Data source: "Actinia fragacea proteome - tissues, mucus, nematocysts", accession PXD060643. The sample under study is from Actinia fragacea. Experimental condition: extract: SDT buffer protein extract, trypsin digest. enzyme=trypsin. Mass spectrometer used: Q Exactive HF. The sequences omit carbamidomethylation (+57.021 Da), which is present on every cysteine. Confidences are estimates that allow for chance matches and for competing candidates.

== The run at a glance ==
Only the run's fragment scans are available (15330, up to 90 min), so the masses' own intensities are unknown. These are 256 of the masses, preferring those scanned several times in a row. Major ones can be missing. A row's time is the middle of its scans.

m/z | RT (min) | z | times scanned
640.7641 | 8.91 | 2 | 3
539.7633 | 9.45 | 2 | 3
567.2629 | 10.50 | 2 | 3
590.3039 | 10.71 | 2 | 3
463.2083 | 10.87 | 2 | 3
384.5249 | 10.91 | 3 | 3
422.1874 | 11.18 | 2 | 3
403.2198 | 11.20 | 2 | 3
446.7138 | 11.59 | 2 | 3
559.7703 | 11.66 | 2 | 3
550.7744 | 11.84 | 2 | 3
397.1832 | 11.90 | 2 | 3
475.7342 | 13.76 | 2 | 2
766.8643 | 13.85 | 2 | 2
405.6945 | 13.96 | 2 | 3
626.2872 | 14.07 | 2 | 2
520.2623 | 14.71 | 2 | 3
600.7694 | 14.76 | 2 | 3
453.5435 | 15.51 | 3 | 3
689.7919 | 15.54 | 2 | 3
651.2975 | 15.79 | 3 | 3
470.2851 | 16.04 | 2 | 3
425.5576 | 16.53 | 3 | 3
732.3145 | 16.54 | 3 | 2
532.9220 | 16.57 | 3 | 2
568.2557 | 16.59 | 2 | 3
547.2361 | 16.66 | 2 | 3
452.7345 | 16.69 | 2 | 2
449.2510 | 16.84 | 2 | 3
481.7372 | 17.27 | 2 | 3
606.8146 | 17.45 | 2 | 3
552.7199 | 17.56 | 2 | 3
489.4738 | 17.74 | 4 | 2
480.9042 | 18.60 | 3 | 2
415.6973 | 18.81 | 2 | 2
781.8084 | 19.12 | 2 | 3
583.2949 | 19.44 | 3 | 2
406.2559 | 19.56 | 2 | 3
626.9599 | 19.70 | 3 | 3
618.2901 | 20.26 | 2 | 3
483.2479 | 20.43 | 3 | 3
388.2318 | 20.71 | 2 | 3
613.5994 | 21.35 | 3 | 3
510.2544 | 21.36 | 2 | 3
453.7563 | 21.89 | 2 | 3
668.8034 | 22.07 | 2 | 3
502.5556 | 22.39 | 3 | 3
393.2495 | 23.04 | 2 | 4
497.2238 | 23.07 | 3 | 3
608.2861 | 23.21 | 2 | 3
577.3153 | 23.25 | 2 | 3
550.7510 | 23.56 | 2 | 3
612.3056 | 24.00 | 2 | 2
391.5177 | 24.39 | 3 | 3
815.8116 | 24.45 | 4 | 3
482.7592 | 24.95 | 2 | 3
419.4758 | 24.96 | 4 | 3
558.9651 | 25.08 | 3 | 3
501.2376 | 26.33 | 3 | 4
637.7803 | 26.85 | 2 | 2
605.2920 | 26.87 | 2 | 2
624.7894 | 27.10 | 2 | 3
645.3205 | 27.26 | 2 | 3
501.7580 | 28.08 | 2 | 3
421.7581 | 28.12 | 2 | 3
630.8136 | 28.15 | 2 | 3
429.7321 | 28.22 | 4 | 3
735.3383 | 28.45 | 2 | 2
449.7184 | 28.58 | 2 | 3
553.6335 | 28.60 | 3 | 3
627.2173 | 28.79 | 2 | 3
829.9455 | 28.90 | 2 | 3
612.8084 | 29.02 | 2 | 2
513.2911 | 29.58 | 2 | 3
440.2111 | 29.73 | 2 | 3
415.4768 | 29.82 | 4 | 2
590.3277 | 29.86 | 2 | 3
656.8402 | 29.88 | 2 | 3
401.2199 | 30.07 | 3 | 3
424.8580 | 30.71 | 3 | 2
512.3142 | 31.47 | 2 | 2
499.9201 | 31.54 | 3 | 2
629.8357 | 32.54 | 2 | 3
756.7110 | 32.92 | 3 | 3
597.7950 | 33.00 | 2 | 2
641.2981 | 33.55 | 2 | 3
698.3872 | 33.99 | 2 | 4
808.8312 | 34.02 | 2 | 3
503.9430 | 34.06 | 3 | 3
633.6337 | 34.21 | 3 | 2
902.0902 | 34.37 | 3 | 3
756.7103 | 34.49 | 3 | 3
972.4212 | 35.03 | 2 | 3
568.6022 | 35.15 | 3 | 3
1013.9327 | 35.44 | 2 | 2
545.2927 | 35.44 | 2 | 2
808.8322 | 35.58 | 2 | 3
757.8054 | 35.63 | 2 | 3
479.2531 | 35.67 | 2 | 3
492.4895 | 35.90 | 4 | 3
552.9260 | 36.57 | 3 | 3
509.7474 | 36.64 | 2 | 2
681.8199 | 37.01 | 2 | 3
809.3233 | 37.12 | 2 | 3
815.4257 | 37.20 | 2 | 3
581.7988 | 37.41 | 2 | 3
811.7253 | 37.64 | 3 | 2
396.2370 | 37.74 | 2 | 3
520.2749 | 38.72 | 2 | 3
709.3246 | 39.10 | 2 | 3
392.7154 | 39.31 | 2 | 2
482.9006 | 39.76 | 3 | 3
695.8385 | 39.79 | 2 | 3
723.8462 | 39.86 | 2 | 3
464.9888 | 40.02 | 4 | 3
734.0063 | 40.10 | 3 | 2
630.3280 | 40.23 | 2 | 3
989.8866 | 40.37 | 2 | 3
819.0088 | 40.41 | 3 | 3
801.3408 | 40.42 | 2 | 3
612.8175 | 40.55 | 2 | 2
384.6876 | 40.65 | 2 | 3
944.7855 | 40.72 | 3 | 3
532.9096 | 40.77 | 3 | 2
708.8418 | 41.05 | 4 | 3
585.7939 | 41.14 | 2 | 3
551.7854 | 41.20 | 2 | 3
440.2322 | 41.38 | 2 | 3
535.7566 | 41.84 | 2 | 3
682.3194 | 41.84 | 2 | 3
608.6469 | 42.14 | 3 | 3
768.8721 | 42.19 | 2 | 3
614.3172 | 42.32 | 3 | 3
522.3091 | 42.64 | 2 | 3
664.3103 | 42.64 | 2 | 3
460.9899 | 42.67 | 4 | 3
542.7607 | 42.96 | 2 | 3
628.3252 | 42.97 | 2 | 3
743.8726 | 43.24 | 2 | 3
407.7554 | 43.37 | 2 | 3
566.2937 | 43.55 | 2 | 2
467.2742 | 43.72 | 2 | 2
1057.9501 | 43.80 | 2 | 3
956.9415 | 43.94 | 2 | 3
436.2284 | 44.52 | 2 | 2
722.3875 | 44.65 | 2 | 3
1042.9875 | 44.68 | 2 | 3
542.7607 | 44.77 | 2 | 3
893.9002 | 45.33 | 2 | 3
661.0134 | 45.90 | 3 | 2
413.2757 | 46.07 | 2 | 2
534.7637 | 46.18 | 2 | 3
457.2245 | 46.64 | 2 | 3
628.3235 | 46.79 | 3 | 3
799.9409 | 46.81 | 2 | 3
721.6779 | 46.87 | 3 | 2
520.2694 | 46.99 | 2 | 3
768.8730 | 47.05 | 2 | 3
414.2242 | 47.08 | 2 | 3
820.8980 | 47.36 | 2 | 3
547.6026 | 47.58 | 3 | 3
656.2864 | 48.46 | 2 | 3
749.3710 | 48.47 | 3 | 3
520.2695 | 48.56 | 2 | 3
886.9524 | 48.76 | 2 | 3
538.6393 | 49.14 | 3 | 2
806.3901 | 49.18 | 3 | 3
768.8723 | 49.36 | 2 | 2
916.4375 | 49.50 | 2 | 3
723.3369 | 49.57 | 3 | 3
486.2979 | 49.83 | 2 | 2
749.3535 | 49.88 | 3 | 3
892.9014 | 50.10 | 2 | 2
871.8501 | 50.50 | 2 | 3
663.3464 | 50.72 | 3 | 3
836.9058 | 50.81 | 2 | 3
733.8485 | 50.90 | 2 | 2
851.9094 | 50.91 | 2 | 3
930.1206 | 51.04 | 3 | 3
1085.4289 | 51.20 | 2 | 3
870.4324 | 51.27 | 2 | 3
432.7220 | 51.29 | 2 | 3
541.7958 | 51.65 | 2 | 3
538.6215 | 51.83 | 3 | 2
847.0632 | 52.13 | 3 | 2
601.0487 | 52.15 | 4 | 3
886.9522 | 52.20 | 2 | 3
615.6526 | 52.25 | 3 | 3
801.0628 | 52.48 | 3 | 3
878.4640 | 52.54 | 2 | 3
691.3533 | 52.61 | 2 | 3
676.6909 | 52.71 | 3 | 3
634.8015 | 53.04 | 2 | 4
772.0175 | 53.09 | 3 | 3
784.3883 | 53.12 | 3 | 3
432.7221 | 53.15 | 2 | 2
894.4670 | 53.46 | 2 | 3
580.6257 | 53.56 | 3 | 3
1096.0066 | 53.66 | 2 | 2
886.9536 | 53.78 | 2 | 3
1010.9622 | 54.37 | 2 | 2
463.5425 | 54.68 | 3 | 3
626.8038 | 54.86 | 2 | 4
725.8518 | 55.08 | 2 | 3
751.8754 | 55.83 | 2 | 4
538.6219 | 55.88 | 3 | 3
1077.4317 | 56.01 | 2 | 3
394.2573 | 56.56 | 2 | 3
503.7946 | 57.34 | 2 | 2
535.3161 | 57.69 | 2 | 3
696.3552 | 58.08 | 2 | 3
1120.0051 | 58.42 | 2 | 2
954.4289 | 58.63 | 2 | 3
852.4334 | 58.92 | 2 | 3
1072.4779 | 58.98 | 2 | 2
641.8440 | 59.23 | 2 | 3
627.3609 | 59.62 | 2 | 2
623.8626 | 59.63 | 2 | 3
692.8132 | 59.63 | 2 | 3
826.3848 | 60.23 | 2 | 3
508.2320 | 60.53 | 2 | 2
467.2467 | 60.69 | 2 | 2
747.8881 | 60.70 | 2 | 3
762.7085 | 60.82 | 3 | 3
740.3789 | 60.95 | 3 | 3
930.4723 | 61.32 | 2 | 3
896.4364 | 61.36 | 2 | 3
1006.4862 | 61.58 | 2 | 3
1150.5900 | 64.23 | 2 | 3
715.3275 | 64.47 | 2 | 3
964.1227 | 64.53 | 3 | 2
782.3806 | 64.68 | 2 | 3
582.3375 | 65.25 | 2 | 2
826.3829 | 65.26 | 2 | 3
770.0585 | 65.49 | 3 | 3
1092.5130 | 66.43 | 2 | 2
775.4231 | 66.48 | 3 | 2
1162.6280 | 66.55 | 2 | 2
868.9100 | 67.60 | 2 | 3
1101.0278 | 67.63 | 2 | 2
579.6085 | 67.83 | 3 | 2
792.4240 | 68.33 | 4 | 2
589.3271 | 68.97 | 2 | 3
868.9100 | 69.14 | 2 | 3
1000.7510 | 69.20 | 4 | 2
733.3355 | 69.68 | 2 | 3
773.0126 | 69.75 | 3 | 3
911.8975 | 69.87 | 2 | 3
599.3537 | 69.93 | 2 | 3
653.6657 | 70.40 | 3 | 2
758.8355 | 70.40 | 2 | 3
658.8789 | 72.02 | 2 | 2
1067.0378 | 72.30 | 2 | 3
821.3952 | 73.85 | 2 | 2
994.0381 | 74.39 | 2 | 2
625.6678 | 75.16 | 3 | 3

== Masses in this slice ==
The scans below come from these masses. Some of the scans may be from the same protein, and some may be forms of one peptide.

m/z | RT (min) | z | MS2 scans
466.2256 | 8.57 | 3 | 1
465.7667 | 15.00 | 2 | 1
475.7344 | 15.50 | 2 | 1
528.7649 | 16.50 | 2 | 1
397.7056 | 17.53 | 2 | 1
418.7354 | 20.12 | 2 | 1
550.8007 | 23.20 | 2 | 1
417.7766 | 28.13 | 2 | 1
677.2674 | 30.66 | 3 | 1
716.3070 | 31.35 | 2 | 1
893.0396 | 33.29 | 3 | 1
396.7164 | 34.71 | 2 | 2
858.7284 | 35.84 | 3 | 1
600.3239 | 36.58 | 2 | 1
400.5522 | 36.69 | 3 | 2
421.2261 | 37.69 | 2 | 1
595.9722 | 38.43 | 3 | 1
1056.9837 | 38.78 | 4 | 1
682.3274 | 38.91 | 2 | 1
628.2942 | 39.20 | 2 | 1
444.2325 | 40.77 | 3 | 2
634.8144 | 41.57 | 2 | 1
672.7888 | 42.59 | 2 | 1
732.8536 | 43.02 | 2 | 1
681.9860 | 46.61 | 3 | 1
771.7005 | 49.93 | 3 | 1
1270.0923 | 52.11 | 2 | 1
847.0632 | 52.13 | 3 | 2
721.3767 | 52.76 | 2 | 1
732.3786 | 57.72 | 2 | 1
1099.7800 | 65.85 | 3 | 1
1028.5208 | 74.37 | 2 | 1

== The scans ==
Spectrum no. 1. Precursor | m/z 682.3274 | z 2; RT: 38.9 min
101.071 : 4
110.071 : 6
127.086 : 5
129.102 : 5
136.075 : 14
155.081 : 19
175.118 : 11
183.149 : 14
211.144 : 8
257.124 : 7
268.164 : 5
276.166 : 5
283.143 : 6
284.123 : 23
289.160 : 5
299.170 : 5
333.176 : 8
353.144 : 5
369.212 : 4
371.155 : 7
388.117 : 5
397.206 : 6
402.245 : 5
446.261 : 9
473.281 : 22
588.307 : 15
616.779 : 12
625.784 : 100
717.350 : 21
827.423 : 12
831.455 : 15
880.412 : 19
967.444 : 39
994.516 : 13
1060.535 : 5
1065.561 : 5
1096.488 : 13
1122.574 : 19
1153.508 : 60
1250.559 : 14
Call: LPGESYEDALNR
Certainty: firm, 99%
Alternative assignments: n/a
Assignments: internal PG-CO 127.086; Y immonium 136.075; internal PG 155.081; y1 175.118; a2 183.149; b2 211.144; b3 268.164; internal PGE 284.123; y2 289.160; internal ALN 299.170; a4 369.212; internal PGES 371.155; b4 397.206; y3 402.245; y4 473.281; y5 588.307; y11-H2O++ 616.779; y11++ 625.784; y6 717.350; y7 880.412; y8 967.444; y9 1096.488; y10 1153.508; y11 1250.559

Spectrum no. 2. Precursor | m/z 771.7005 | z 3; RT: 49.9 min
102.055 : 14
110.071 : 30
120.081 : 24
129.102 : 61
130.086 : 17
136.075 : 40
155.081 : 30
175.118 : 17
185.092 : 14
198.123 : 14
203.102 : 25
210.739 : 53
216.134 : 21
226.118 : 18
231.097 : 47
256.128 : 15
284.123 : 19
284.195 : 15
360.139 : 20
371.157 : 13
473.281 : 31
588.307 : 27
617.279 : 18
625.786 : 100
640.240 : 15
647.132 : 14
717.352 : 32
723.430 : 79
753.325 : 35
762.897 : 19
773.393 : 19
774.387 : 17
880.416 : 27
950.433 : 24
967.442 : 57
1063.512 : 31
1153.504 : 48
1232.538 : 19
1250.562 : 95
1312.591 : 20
Against scan 1, the neutral mass is about 949.44 Da heavier. Shared peaks include scan 1's y4, y5, y6, y7, y8, y10, y11 and y11++.
Call: SKPQTCFTLPGESYEDALNR
Certainty: firm, 99%
Alternative assignments: n/a
Assignments: E immonium 102.055; F immonium 120.081; Y immonium 136.075; internal PG 155.081; y1 175.118; b2-H2O 198.123; b2 216.134; internal PQ 226.118; internal PGE 284.123; internal PGES 371.157; y4 473.281; y5 588.307; y11-NH3++ 617.279; y11++ 625.786; y6 717.352; y7 880.416; b8 950.433; y8 967.442; b9 1063.512; y10 1153.504; y11-H2O 1232.538; y11 1250.562

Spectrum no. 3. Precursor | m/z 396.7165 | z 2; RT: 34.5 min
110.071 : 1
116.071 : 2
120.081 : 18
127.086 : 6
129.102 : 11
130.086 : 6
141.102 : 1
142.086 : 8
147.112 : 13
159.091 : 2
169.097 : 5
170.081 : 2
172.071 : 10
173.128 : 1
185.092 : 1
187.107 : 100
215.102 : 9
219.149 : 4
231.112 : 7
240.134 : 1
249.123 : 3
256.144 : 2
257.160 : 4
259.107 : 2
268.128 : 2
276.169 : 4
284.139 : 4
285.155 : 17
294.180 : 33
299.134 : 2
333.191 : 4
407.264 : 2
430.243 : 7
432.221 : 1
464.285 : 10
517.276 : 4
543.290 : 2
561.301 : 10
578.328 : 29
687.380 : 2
Call: DVNGIFK
Certainty: firm, 99%
Alternative assignments: n/a
Assignments: F immonium 120.081; y1-H2O 129.102; y1-NH3 130.086; y1 147.112; internal NG 172.071; a2 187.107; b2 215.102; y2-H2O 276.169; internal NGI 285.155; y2 294.180; y3 407.264; internal NGIF 432.221; y4 464.285; y5-NH3 561.301; y5 578.328

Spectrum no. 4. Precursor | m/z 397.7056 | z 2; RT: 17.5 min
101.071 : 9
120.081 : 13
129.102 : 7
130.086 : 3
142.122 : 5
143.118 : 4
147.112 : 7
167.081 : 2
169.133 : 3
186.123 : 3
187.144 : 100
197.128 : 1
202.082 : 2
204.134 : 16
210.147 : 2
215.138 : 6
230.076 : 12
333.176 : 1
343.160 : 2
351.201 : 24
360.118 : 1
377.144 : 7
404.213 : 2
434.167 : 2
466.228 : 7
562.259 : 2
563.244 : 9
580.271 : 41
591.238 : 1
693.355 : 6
Call: TINDFGK
Certainty: firm, 99%
Alternative assignments: n/a
Assignments: F immonium 120.081; y1-H2O 129.102; y1-NH3 130.086; y1 147.112; y2-H2O 186.123; a2 187.144; b2-H2O 197.128; internal ND-CO 202.082; y2 204.134; b2 215.138; internal ND 230.076; internal IND 343.160; y3 351.201; internal NDF 377.144; internal NDFG 434.167; y4 466.228; y5-H2O 562.259; y5-NH3 563.244; y5 580.271; y6 693.355

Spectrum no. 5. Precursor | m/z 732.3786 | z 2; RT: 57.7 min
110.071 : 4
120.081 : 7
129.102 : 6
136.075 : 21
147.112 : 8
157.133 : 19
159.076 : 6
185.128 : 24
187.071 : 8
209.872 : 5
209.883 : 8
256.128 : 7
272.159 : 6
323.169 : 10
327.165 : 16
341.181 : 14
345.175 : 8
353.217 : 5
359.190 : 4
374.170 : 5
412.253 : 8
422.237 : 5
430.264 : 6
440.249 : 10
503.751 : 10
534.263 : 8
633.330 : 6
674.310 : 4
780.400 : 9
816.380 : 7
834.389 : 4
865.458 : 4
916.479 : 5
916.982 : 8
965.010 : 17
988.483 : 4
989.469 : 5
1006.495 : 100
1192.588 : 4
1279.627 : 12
Call: IASSVPEFVNSWK
Certainty: firm, 99%
Alternative assignments: n/a
Assignments: F immonium 120.081; y1-H2O 129.102; y1 147.112; a2 157.133; internal AS 159.076; b2 185.128; b3 272.159; b4-H2O 341.181; internal ASSV 345.175; b4 359.190; internal PEF 374.170; b5-H2O 440.249; y8++ 503.751; y4 534.263; y5 633.330; internal PEFVNS 674.310; y6 780.400; y8-H2O 988.483; y8-NH3 989.469; y8 1006.495; y10 1192.588; y11 1279.627

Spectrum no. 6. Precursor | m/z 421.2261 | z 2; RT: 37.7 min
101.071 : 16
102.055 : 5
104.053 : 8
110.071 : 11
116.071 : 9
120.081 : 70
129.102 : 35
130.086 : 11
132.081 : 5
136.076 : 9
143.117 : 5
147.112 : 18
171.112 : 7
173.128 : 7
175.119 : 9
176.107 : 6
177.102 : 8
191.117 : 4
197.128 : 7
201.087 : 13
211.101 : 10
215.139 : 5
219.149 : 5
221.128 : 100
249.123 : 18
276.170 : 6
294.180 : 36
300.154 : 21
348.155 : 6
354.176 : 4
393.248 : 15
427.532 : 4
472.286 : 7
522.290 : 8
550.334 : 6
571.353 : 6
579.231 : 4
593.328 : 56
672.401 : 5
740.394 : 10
Call: TFAEVFK
Certainty: firm, 99%
Alternative assignments: n/a
Assignments: E immonium 102.055; F immonium 120.081; y1-H2O 129.102; y1-NH3 130.086; y1 147.112; internal AE 201.087; a2 221.128; b2 249.123; y2-H2O 276.170; y2 294.180; internal AEV 300.154; internal FAE 348.155; y3 393.248; y4 522.290; y5 593.328; y6 740.394

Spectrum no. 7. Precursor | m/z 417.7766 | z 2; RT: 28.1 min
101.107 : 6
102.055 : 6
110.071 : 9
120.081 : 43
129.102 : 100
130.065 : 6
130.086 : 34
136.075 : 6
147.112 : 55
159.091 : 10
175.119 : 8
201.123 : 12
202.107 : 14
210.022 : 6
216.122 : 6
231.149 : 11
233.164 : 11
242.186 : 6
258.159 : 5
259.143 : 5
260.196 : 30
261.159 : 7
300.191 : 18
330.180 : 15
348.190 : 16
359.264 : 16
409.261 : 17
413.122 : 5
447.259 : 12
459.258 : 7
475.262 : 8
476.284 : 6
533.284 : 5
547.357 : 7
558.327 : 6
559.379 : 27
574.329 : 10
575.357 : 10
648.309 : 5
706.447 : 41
Call: KFSIVLK
Certainty: firm, 99%
Alternative assignments: n/a
Assignments: a1 101.107; F immonium 120.081; y1-H2O 129.102; y1-NH3 130.086; y1 147.112; internal SI 201.123; y2-H2O 242.186; b2-H2O 258.159; b2-NH3 259.143; y2 260.196; internal SIV 300.191; internal FSI-H2O 330.180; internal FSI 348.190; y3 359.264; precursor-NH3++ 409.261; internal FSIV 447.259; b4-NH3 459.258; b4 476.284; a5 547.357; b5-NH3 558.327; y5 559.379; b5 575.357; y6 706.447

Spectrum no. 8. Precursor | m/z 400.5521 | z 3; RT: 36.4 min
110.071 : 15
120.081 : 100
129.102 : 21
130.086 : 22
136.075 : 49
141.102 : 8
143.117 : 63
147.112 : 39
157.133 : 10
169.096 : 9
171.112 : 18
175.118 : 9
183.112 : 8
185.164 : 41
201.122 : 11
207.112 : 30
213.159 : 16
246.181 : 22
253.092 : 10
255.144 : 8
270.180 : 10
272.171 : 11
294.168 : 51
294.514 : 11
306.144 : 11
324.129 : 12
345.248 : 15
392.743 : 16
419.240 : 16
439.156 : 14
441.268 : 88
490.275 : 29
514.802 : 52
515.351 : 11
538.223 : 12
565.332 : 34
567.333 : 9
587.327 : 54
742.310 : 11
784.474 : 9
Call: VDHADFGLVVK
Certainty: firm, 99%
Alternative assignments: n/a
Assignments: H immonium 110.071; F immonium 120.081; y1-H2O 129.102; y1-NH3 130.086; y1 147.112; y2 246.181; internal GLV 270.180; internal DHA 324.129; y3 345.248; internal DHAD 439.156; y5 515.351; b5 538.223; b7 742.310

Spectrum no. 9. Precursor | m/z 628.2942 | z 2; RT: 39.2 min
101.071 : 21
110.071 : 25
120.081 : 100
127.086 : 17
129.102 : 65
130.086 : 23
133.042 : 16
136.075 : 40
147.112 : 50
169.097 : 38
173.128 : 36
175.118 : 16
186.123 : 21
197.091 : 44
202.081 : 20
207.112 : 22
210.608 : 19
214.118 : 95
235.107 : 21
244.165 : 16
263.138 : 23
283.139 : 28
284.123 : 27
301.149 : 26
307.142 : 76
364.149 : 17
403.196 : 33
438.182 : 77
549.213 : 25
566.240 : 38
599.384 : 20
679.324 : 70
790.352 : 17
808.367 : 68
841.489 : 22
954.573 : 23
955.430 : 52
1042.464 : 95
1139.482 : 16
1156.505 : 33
Call: VNSFELQMCK
Certainty: firm, 99%
Alternative assignments: n/a
Assignments: Q immonium 101.071; F immonium 120.081; y1-H2O 129.102; y1-NH3 130.086; C(cam) immonium 133.042; y1 147.112; a2 186.123; b2-NH3 197.091; internal NS 202.081; internal SF-CO 207.112; b2 214.118; internal SF 235.107; b3-H2O 283.139; b3-NH3 284.123; b3 301.149; y2 307.142; internal SFE 364.149; y3 438.182; y4-NH3 549.213; y4 566.240; y5 679.324; y6-H2O 790.352; y6 808.367; y7 955.430; y8 1042.464; y9-NH3 1139.482; y9 1156.505

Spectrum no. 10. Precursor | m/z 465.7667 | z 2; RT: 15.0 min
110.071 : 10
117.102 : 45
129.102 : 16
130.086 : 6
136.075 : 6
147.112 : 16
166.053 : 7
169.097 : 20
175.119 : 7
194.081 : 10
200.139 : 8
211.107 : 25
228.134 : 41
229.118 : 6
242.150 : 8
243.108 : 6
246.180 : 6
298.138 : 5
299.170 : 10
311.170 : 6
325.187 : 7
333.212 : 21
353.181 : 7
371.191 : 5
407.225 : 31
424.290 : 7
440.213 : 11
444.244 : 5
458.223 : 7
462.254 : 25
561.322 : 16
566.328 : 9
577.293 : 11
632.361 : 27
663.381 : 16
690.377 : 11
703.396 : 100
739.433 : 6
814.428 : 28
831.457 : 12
Call: VQAAVESVK
Certainty: firm, 99%
Alternative assignments: n/a
Assignments: y1-H2O 129.102; y1-NH3 130.086; y1 147.112; a2 200.139; b2-NH3 211.107; b2 228.134; internal VE 229.118; internal AAV 242.150; y2 246.180; b3 299.170; y3 333.212; b4-NH3 353.181; internal AAVE 371.191; y8-H2O++ 407.225; y4-H2O 444.244; y4 462.254; y5 561.322; y6 632.361; y7 703.396; y8-NH3 814.428; y8 831.457

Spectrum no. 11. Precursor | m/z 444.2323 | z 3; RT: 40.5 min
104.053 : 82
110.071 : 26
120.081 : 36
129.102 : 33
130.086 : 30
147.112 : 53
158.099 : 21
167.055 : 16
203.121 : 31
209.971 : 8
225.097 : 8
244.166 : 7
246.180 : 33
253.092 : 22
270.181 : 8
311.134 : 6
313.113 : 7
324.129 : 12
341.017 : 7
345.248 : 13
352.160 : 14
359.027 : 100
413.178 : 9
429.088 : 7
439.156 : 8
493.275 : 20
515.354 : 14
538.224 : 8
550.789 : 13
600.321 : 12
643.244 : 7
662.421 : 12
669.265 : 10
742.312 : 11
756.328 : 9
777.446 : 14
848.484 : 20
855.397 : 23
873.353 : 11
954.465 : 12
Compared with scan 8, the neutral mass is about 131.04 Da heavier. The peaks in common include scan 8's y1, y2, y3 and y5. Shifted by that mass: that scan's b5 to 669.265 (b6 here), b7 to 873.353 (b8 here).
Call: MVDHADFGLVVK
Certainty: firm, 99%
Alternative assignments: n/a
Assignments: M immonium 104.053; H immonium 110.071; F immonium 120.081; y1-H2O 129.102; y1-NH3 130.086; y1 147.112; a2 203.121; internal DH-CO 225.097; y2 246.180; internal DH 253.092; internal GLV 270.181; internal DHA 324.129; y3 345.248; internal VDH 352.160; internal DHAD 439.156; y9++ 493.275; y5 515.354; y10++ 550.789; y11++ 600.321; y6 662.421; b6 669.265; y7 777.446; y8 848.484; b8 873.353

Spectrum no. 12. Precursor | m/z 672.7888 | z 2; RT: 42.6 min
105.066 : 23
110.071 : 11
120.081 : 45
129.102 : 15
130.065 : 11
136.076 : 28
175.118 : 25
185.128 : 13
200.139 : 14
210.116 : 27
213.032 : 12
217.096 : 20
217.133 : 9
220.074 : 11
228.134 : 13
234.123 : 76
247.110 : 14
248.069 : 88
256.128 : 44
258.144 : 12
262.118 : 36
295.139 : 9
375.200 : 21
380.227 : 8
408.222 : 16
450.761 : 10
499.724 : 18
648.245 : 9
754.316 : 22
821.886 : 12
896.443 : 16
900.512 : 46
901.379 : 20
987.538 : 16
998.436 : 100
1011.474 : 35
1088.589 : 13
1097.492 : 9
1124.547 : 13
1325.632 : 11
Call: SCVPFCENFGK
Certainty: good, 85%
Alternative assignments: n/a
Assignments: F immonium 120.081; y1-H2O 129.102; a2 220.074; b2 248.069; y8++ 499.724; internal PFCEN 648.245; y6 754.316; y7 901.379; y8 998.436; y9 1097.492

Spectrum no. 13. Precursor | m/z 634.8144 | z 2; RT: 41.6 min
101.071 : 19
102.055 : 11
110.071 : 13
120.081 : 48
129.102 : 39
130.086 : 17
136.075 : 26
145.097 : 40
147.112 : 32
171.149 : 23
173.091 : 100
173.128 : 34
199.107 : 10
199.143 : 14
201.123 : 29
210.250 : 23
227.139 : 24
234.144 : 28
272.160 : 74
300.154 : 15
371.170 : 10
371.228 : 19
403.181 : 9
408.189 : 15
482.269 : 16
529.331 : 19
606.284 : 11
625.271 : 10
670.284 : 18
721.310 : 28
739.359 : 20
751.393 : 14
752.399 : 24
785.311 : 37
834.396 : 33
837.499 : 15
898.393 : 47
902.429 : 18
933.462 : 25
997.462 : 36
Call: unknown

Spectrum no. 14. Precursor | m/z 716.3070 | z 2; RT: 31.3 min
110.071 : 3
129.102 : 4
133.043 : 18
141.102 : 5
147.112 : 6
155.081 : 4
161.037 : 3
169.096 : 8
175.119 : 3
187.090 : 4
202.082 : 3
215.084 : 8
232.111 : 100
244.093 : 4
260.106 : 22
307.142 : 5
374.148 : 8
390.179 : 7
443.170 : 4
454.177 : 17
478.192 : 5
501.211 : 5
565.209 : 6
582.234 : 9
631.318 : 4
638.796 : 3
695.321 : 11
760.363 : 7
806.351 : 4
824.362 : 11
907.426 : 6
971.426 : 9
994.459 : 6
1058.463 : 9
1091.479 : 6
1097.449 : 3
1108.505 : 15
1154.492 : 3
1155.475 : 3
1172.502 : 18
Call: CVNSFELQM[+15.9949]CK
Certainty: firm, 99%
Alternative assignments: n/a
Assignments: y1-H2O 129.102; a1 133.043; y1 147.112; internal NS 202.082; a2 232.111; b2 260.106; y2 307.142; b3 374.148; y3-CH4SO 390.179; b4-H2O 443.170; y3 454.177; internal NSFE 478.192; y4-NH3 565.209; y4 582.234; y5-CH4SO 631.318; y5 695.321; y6-CH4SO 760.363; y6-H2O 806.351; y6 824.362; y7-CH4SO 907.426; y7 971.426; y8-CH4SO 994.459; y8 1058.463; y9-CH4SO 1108.505; y9-H2O 1154.492; y9-NH3 1155.475; y9 1172.502

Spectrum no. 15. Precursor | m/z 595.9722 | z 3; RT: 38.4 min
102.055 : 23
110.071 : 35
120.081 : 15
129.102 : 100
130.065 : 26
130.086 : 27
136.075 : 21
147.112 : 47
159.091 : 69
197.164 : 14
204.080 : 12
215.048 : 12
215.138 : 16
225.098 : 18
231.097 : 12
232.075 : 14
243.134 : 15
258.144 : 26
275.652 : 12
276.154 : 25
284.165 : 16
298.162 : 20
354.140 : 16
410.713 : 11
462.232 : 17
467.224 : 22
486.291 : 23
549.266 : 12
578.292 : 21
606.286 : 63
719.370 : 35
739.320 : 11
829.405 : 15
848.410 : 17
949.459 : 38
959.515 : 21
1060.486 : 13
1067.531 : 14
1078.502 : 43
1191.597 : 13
Call: KLESHIETEIGSWEK
Certainty: firm, 99%
Alternative assignments: n/a
Assignments: E immonium 102.055; H immonium 110.071; y1-H2O 129.102; y1-NH3 130.086; y1 147.112; W immonium 159.091; internal LE-CO 215.138; internal SH 225.098; internal ET 231.097; internal LE 243.134; y2-H2O 258.144; y2 276.154; b5++ 298.162; internal ESH 354.140; b7-NH3++ 410.713; y3 462.232; internal LESH 467.224; y4 549.266; b5-NH3 578.292; y5 606.286; y6 719.370; y14++ 829.405; y7 848.410; y8 949.459; y9-H2O 1060.486; b9 1067.531; y9 1078.502

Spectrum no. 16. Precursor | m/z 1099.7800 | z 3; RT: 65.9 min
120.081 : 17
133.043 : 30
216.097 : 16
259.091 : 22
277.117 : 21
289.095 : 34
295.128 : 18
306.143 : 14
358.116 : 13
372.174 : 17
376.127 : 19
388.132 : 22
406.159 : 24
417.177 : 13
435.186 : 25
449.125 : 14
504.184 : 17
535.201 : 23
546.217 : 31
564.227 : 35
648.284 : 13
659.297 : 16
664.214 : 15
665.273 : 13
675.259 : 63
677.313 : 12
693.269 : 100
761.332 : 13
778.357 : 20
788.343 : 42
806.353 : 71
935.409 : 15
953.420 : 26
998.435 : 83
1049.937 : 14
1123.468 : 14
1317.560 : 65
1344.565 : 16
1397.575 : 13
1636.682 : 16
Call: NTCQCPSGFFGSLCEHASCVPFCENFGK
Certainty: good, 90%
Alternative assignments: n/a
Assignments: F immonium 120.081; C(cam) immonium 133.043; b2 216.097; b3-H2O 358.116; b3 376.127; internal CQC 449.125; b4 504.184; b5 664.214; y8 998.435; y18++ 1049.937; y19++ 1123.468; y23++ 1317.560; y11 1344.565; y24++ 1397.575

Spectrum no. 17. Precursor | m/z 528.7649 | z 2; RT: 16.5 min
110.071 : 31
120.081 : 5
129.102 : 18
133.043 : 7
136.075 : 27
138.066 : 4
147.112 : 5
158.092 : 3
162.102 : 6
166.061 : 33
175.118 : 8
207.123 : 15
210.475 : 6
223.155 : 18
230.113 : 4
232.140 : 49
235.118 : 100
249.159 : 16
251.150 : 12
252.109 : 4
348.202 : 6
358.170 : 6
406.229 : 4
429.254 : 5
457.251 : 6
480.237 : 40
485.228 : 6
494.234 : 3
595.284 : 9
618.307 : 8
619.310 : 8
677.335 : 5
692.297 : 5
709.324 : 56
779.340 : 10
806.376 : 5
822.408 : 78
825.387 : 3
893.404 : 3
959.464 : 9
Call: PHINTFDGR
Certainty: firm, 99%
Alternative assignments: n/a
Assignments: H immonium 110.071; F immonium 120.081; y1-NH3 158.092; y1 175.118; a2 207.123; internal HI-CO 223.155; y2 232.140; b2 235.118; internal HI 251.150; b3 348.202; y8++ 480.237; y4 494.234; y5 595.284; y6-NH3 692.297; y6 709.324; y7 822.408; b7 825.387; y8 959.464

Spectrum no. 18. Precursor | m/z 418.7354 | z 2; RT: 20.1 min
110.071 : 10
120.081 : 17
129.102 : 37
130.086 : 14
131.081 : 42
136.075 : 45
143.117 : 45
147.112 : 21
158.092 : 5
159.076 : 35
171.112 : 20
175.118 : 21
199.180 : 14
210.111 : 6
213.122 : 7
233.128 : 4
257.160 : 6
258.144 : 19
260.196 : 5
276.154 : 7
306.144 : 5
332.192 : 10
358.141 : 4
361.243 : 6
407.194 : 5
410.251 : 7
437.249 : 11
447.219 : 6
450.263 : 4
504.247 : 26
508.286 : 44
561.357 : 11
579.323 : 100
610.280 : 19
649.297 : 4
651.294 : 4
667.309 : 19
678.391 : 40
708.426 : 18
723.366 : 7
Call: SAVAAYVR
Certainty: firm, 99%
Alternative assignments: n/a
Assignments: a2 131.081; Y immonium 136.075; internal AV-CO 143.117; y1-NH3 158.092; b2 159.076; internal AV 171.112; y1 175.118; y2-NH3 257.160; b3 258.144; internal AAY 306.144; y3 437.249; y4 508.286; y5 579.323; y6 678.391

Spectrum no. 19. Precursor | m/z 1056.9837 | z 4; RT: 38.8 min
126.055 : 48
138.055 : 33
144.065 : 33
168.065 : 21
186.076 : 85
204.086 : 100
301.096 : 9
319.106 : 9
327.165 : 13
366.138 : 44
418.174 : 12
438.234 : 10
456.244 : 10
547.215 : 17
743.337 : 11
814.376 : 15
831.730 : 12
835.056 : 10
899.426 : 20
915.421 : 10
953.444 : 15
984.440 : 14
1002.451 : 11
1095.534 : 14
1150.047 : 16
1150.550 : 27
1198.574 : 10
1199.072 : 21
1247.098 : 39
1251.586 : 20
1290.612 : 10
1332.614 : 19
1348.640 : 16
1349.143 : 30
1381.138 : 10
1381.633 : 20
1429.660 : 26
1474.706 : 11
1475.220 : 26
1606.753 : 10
Call: none found

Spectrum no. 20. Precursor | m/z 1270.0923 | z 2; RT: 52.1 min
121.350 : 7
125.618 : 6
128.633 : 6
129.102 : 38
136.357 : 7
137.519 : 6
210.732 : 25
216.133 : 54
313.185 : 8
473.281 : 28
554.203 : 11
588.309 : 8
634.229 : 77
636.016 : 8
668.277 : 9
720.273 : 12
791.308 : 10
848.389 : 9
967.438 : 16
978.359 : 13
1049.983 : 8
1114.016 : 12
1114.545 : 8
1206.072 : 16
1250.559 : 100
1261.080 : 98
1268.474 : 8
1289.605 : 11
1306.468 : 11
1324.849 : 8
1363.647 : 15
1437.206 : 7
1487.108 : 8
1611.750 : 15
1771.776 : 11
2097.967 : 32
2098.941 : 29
Against scan 2, the neutral mass is about 226.09 Da heavier. Recurring here: that scan's y4, y5, y8 and y11. Shifted by that mass: that scan's b9 to 1289.605 (b11 here).
Call: EPSKPQTCFTLPGESYEDALNR
Certainty: good, 90%
Alternative assignments: n/a
Assignments: internal SK 216.133; internal PSK 313.185; y4 473.281; y5 588.309; y8 967.438; y11 1250.559; precursor-H2O++ 1261.080; b11 1289.605; y12 1363.647; y14 1611.750; y15 1771.776; y18 2097.967

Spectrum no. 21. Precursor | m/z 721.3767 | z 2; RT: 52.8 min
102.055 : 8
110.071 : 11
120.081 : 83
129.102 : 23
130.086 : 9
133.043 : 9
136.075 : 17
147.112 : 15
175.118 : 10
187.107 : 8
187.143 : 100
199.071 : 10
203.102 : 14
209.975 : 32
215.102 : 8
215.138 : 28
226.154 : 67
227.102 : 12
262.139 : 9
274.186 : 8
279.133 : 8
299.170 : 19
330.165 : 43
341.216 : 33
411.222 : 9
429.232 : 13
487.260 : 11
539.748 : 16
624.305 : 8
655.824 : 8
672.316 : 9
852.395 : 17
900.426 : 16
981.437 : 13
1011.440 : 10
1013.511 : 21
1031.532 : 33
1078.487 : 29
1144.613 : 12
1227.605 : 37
Call: TIDVIDIESDPKP
Certainty: firm, 99%
Alternative assignments: n/a
Assignments: E immonium 102.055; a2 187.143; b2 215.138; y2-H2O 226.154; b3 330.165; y3 341.216; b4-H2O 411.222; b4 429.232; y6 672.316; y8 900.426; y9 1013.511; y11 1227.605

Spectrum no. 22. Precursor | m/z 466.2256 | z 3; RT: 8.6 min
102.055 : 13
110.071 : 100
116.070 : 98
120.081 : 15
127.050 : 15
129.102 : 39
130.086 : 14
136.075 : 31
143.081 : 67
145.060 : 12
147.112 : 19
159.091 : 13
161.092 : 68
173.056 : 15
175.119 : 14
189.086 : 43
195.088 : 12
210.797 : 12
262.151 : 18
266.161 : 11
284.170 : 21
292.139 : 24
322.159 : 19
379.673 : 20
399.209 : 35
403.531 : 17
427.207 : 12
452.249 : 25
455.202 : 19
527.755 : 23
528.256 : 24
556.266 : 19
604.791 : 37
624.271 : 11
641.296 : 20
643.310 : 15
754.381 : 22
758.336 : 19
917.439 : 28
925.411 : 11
Call: STPGHYLNNEHK
Certainty: firm, 99%
Alternative assignments: n/a
Assignments: E immonium 102.055; H immonium 110.071; y1-H2O 129.102; y1-NH3 130.086; Y immonium 136.075; y1 147.112; a2 161.092; b2 189.086; internal GH 195.088; y2-H2O 266.161; y2 284.170; internal PGH 292.139; y10+++ 403.531; internal PGHY 455.202; y8++ 527.755; internal HYLN 528.256; y9++ 556.266; y10++ 604.791; y5-NH3 624.271; y5 641.296; y6 754.381; y7 917.439

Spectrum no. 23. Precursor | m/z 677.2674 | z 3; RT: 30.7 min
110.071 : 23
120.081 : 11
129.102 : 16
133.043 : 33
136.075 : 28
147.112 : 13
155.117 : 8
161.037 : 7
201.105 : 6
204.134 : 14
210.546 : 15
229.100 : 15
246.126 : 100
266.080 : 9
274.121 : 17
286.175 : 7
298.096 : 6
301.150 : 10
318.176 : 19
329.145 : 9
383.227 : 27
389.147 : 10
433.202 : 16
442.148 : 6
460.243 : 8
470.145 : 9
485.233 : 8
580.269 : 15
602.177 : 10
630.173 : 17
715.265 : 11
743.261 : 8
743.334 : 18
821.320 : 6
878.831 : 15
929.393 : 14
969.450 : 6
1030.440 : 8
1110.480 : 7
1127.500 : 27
Call: CLDGCHCPTGEYFDNGK
Certainty: firm, 99%
Alternative assignments: n/a
Assignments: H immonium 110.071; F immonium 120.081; y1-H2O 129.102; a1 133.043; Y immonium 136.075; y1 147.112; y2 204.134; a2 246.126; b2 274.121; internal CH 298.096; y3-NH3 301.150; y3 318.176; b3 389.147; y4 433.202; internal DGCH 470.145; y5 580.269; a6 715.265; b6 743.261; y6 743.334; y14++ 821.320; y15++ 878.831; y8 929.393; y9 1030.440; y10 1127.500

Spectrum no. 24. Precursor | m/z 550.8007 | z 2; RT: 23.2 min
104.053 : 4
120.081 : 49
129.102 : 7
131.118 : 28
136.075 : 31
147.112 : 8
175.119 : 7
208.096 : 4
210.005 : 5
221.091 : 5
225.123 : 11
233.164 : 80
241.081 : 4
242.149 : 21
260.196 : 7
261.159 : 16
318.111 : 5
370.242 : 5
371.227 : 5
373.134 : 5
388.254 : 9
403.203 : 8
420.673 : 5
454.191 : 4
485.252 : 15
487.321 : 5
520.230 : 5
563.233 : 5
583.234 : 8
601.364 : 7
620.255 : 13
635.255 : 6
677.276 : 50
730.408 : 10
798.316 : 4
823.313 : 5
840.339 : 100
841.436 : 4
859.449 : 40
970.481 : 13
Call: LQEENVQLK
Certainty: firm, 99%
Alternative assignments: n/a
Assignments: y1-H2O 129.102; y1 147.112; b2-NH3 225.123; b2 242.149; y2 260.196; y3-H2O 370.242; y3-NH3 371.227; internal EEN 373.134; y3 388.254; y8-H2O++ 485.252; y4 487.321; y5 601.364; y6 730.408; y7-H2O 841.436; y7 859.449; y8-NH3 970.481
Probable co-eluting peptide: FIYGGCGGNR (2+), giving y1 175.119; b2 261.159; y4 403.203; y5 563.233; y6 620.255; y7 677.276; y8 840.339

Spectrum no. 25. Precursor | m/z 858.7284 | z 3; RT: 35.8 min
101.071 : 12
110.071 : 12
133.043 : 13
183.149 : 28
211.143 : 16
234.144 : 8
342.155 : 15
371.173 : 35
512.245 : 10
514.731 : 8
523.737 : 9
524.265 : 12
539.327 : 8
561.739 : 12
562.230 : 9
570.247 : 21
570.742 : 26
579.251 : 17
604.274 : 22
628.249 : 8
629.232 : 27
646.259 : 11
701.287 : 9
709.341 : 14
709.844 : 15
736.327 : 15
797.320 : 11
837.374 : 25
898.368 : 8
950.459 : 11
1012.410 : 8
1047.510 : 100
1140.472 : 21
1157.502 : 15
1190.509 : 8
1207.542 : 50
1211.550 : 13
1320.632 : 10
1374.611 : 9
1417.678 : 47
Call: QCNKDPATNQPICPLTCNDLSK
Certainty: good, 90%
Alternative assignments: n/a
Assignments: a1 101.071; C(cam) immonium 133.043; internal PI-CO 183.149; internal PI 211.143; y2 234.144; internal PIC 371.173; internal PATNQ 512.245; y9++ 524.265; b10-H2O++ 570.247; b10-NH3++ 570.742; b10++ 579.251; y10++ 604.274; b5-H2O 628.249; b5-NH3 629.232; b5 646.259; internal PLTCND 701.287; y12++ 709.341; y12++ 13C 709.844; y6 736.327; b7-NH3 797.320; y7 837.374; b8-NH3 898.368; y8 950.459; b9-NH3 1012.410; y9 1047.510; b10-NH3 1140.472; b10 1157.502; y10-NH3 1190.509; y10 1207.542; y11 1320.632; y12 1417.678

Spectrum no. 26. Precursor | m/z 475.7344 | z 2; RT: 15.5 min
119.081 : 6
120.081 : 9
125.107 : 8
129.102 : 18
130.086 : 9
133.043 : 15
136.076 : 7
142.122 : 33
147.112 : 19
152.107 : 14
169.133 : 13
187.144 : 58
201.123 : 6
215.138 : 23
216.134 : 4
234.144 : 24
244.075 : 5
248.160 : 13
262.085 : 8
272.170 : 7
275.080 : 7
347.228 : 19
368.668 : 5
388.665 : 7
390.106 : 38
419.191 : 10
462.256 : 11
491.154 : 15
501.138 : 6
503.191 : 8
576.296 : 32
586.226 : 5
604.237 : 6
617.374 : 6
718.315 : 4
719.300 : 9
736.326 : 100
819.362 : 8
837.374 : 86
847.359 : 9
Against scan 25, the neutral mass is about 1623.71 Da lighter. The peaks in common include that scan's y2, y6 and y7.
Call: LTCNDLSK
Certainty: firm, 99%
Alternative assignments: n/a
Assignments: y1-H2O 129.102; y1-NH3 130.086; C(cam) immonium 133.043; y1 147.112; a2 187.144; internal LS 201.123; b2 215.138; y2-H2O 216.134; y2 234.144; internal TC-H2O 244.075; internal TC 262.085; internal CN 275.080; y3 347.228; y6++ 368.668; internal CND 390.106; y7++ 419.191; y4 462.256; internal TCND 491.154; internal CNDL 503.191; y5 576.296; b5-H2O 586.226; b5 604.237; y6-H2O 718.315; y6-NH3 719.300; y6 736.326; y7-H2O 819.362; y7 837.374

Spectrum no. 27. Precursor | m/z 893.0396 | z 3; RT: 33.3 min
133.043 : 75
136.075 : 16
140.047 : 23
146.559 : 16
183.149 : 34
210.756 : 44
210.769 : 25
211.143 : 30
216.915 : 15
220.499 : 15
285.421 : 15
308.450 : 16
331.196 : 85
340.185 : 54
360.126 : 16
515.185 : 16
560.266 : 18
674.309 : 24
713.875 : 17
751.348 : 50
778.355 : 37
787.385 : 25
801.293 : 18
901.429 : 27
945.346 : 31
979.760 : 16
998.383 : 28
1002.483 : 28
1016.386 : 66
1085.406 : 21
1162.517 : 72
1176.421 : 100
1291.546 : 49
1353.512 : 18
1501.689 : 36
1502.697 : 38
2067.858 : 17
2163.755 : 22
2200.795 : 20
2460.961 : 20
Call: GMVHSECGSACPLECTNLNNDPSK
Certainty: firm, 99%
Alternative assignments: n/a
Assignments: C(cam) immonium 133.043; internal PL-CO 183.149; internal PL 211.143; y3 331.196; internal PLE 340.185; y5 560.266; y6 674.309; y13++ 751.348; y7 787.385; b7 801.293; y8 901.429; b9 945.346; b10-H2O 998.383; y9 1002.483; b10 1016.386; y10 1162.517; b11 1176.421; y11 1291.546; y13 1501.689; y13 13C 1502.697

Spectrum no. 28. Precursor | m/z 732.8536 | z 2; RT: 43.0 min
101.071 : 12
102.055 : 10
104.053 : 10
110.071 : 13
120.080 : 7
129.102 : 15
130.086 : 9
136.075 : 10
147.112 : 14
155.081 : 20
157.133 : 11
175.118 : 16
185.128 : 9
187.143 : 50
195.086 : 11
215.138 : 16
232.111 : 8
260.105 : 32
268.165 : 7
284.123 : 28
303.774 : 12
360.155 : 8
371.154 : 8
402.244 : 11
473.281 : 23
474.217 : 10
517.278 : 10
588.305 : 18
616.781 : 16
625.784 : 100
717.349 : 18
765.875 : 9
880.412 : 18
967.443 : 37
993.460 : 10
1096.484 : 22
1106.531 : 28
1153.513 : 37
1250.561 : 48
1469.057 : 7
Relative to scan 1, the neutral mass is about 101.05 Da heavier. Recurring here: scan 1's y5, y6, y7, y8, y9, y10, y11 and y11++.
Call: TLPGESYEDALNR
Certainty: firm, 99%
Alternative assignments: n/a
Assignments: E immonium 102.055; Y immonium 136.075; internal PG 155.081; internal AL-CO 157.133; y1 175.118; internal AL 185.128; a2 187.143; b2 215.138; internal LPG 268.165; internal PGE 284.123; internal PGES 371.154; y3 402.244; y4 473.281; y5 588.305; y11-H2O++ 616.781; y11++ 625.784; y6 717.349; y7 880.412; y8 967.443; y9 1096.484; y10 1153.513; y11 1250.561

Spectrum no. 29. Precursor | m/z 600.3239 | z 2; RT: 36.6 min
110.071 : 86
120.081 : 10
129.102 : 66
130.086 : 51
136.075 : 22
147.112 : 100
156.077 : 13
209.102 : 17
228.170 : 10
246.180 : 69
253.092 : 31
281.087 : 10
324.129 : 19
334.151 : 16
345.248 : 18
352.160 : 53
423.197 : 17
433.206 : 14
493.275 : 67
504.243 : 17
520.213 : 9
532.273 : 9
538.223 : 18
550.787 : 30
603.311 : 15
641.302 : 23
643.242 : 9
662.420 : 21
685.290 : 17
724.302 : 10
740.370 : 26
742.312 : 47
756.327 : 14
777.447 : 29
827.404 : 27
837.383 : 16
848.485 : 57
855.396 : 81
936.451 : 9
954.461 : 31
Same neutral mass as scan 8, in a different charge state and at about the same time. Recurring here: scan 8's b5, b7, y1, y2 and y3.
Call: VDHADFGLVVK
Certainty: firm, 99%
Alternative assignments: n/a
Assignments: H immonium 110.071; F immonium 120.081; y1-H2O 129.102; y1-NH3 130.086; y1 147.112; internal HA 209.102; y2-H2O 228.170; y2 246.180; internal DH 253.092; internal DHA 324.129; b3-H2O 334.151; y3 345.248; b3 352.160; b4 423.197; internal DFGL 433.206; y9++ 493.275; b5-H2O 520.213; b5 538.223; y10++ 550.787; y6 662.420; b6 685.290; b7-H2O 724.302; b7 742.312; y7 777.447; a8 827.404; b8-H2O 837.383; y8 848.485; b8 855.396; b9-H2O 936.451; b9 954.461

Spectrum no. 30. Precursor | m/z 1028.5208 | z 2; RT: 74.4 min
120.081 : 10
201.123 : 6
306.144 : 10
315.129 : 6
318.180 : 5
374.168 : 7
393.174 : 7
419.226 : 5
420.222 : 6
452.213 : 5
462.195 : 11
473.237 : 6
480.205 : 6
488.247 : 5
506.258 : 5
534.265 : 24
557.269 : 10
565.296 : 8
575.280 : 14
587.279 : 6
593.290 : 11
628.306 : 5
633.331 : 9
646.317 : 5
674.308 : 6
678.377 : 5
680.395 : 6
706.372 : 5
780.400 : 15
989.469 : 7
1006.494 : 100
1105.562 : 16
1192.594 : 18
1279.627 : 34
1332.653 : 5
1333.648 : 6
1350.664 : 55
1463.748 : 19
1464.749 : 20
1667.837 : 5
Relative to scan 5, this peptide measures about 592.28 Da heavier. Shared peaks include scan 5's y4, y5, y6, y8, y10 and y11.
Call: LSSTGFIASSVPEFVNSWK
Certainty: firm, 99%
Alternative assignments: n/a
Assignments: F immonium 120.081; b2 201.123; internal TGF 306.144; internal GFI 318.180; internal PEF 374.168; internal STGF 393.174; internal TGFI 419.226; y3 420.222; internal VPEF 473.237; y4 534.265; a6 565.296; b6-H2O 575.280; internal PEFVN 587.279; b6 593.290; y5 633.331; internal PEFVNS 674.308; a7 678.377; b7 706.372; y6 780.400; y8-NH3 989.469; y8 1006.494; y9 1105.562; y10 1192.594; y11 1279.627; y12-H2O 1332.653; y12-NH3 1333.648; y12 1350.664; y13 1463.748; y13 13C 1464.749; y15 1667.837

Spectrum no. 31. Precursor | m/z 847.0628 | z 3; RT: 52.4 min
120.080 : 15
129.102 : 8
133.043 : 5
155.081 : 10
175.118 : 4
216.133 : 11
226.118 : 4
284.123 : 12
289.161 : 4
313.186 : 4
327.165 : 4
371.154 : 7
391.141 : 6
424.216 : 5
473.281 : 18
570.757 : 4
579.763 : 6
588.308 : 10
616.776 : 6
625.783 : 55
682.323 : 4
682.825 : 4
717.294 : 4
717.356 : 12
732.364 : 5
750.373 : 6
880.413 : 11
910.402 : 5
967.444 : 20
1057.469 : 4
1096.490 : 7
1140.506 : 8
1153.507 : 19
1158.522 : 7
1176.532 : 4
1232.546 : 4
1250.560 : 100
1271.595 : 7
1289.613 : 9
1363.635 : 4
Same neutral mass as scan 20, in a different charge state and at about the same time. Shared peaks include scan 20's b11, y4, y5, y8, y11 and y12.
Call: EPSKPQTCFTLPGESYEDALNR
Certainty: firm, 99%
Alternative assignments: n/a
Assignments: F immonium 120.080; C(cam) immonium 133.043; internal PG 155.081; y1 175.118; internal SK 216.133; internal PQ 226.118; internal PGE 284.123; y2 289.161; internal PSK 313.186; internal PQT 327.165; internal PGES 371.154; b4-H2O 424.216; y4 473.281; b10-H2O++ 579.763; y5 588.308; y11-H2O++ 616.776; y11++ 625.783; y12++ 682.323; y12++ 13C 682.825; y6 717.356; b7-H2O 750.373; y7 880.413; b8-H2O 910.402; y8 967.444; b9-H2O 1057.469; y9 1096.490; y10 1153.507; b10-H2O 1158.522; b10 1176.532; y11-H2O 1232.546; y11 1250.560; b11-H2O 1271.595; b11 1289.613; y12 1363.635

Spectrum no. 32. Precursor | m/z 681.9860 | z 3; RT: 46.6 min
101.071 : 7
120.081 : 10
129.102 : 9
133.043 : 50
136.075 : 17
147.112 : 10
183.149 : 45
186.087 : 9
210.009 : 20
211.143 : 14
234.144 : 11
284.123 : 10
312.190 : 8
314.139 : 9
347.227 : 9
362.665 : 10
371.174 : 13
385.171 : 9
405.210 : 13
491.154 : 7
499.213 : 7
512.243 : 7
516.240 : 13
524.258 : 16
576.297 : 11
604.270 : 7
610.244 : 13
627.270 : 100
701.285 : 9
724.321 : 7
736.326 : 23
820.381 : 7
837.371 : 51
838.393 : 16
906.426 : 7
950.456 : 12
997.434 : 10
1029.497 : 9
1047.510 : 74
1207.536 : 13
Compared with scan 25, the neutral mass is about 530.23 Da lighter. The peaks in common include that scan's y2, y6, y7, y8, y9, y9++, y10 and y10++. Moved by the same mass: that scan's b10 to 627.270 (b6 here).
Call: DPATNQPICPLTCNDLSK
Certainty: firm, 98%
Alternative assignments: n/a
Assignments: Q immonium 101.071; y1-H2O 129.102; C(cam) immonium 133.043; y1 147.112; internal PI-CO 183.149; internal PI 211.143; y2 234.144; b3 284.123; internal PLT 312.190; y3 347.227; internal PIC 371.174; b4 385.171; internal TCND 491.154; b5 499.213; internal PATNQ 512.243; y9++ 524.258; y5 576.297; y10++ 604.270; b6-NH3 610.244; b6 627.270; internal PLTCND 701.285; b7 724.321; y6 736.326; b8-NH3 820.381; y7 837.371; y8 950.456; b9 997.434; y9-H2O 1029.497; y9 1047.510; y10 1207.536

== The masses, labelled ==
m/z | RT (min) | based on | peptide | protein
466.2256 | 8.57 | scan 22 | STPGHYLNNEHK | Mucin-5AC-like (A0A6P8HLS4)
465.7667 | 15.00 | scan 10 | VQAAVESVK | Ribosome-binding protein 1-like (A0A6P8IH09)
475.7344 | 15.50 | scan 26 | LTCNDLSK | Mucin-5AC-like (A0A6P8HLS4)
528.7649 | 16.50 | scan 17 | PHINTFDGR | Mucin-5AC-like (A0A6P8HLS4)
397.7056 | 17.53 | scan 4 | TINDFGK | Mucin-5AC-like (A0A6P8HLS4)
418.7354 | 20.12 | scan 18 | SAVAAYVR | Mucin-5AC-like (A0A6P8HLS4)
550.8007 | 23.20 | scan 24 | LQEENVQLK | Ribosome-binding protein 1-like (A0A6P8IH09)
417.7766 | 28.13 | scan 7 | KFSIVLK | Mucin-5AC-like (A0A6P8HLS4)
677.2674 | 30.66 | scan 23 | CLDGCHCPTGEYFDNGK | Mucin-5AC-like (A0A6P8HLS4)
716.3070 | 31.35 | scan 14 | CVNSFELQM[+15.9949]CK | Mucin-5AC-like (A0A6P8HLS4)
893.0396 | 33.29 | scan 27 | GMVHSECGSACPLECTNLNNDPSK | Mucin-5AC-like (A0A6P8HLS4)
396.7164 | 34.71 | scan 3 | DVNGIFK | Mucin-5AC-like (A0A6P8HLS4)
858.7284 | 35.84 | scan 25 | QCNKDPATNQPICPLTCNDLSK | Mucin-5AC-like (A0A6P8HLS4)
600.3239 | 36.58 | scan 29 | VDHADFGLVVK | Mucin-5AC-like (A0A6P8HLS4)
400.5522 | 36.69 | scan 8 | VDHADFGLVVK | Mucin-5AC-like (A0A6P8HLS4)
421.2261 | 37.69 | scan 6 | TFAEVFK | Riboflavin-binding protein-like (A0A6P8J4S3)
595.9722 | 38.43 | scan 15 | KLESHIETEIGSWEK | Ribosome-binding protein 1-like (A0A6P8IH09)
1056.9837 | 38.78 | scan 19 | unknown | -
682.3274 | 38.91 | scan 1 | LPGESYEDALNR | Mucin-5AC-like (A0A6P8HLS4)
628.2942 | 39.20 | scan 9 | VNSFELQMCK | Mucin-5AC-like (A0A6P8HLS4)
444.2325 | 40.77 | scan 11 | MVDHADFGLVVK | Mucin-5AC-like (A0A6P8HLS4)
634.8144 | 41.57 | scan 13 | unknown | -
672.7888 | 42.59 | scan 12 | SCVPFCENFGK | Mucin-5AC-like (A0A6P8HLS4)
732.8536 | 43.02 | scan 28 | TLPGESYEDALNR | Mucin-5AC-like (A0A6P8HLS4)
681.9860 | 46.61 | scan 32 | DPATNQPICPLTCNDLSK | Mucin-5AC-like (A0A6P8HLS4)
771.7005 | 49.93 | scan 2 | SKPQTCFTLPGESYEDALNR | Mucin-5AC-like (A0A6P8HLS4)
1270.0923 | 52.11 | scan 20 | EPSKPQTCFTLPGESYEDALNR | Mucin-5AC-like (A0A6P8HLS4)
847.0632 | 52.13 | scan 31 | EPSKPQTCFTLPGESYEDALNR | Mucin-5AC-like (A0A6P8HLS4)
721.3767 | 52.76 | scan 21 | TIDVIDIESDPKP | Antho-RFamide neuropeptides type 2-like isoform X1 (A0A6P8I4A8)
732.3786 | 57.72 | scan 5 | IASSVPEFVNSWK | Mucin-5AC-like (A0A6P8HLS4)
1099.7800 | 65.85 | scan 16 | NTCQCPSGFFGSLCEHASCVPFCENFGK | Mucin-5AC-like (A0A6P8HLS4)
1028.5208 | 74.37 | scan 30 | LSSTGFIASSVPEFVNSWK | Mucin-5AC-like (A0A6P8HLS4)

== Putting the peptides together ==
- Scans 1, 2, 3, 4, 5, 7, 8, 9, 11, 12, 14, 16, 17, 18, 20, 22, 23, 25, 26, 27, 28, 29, 30, 31 and 32: 23 peptides of Mucin-5AC-like (LOC116293413, A0A6P8HLS4, Actinia tenebrosa). These scans cover residues 302-329, 710-716, 727-748, 827-850, 855-871, 924-932, 957-963, 1132-1138, 1206-1227, 1244-1255, 1419-1430, 1434-1444, 1557-1575 and 1646-1653 of its 1848 residues.
- Scans 10, 15 and 24: 3 peptides of Ribosome-binding protein 1-like (LOC116301044, A0A6P8IH09, Actinia tenebrosa). These scans cover residues 369-377, 728-736 and 827-841 of its 1109 residues.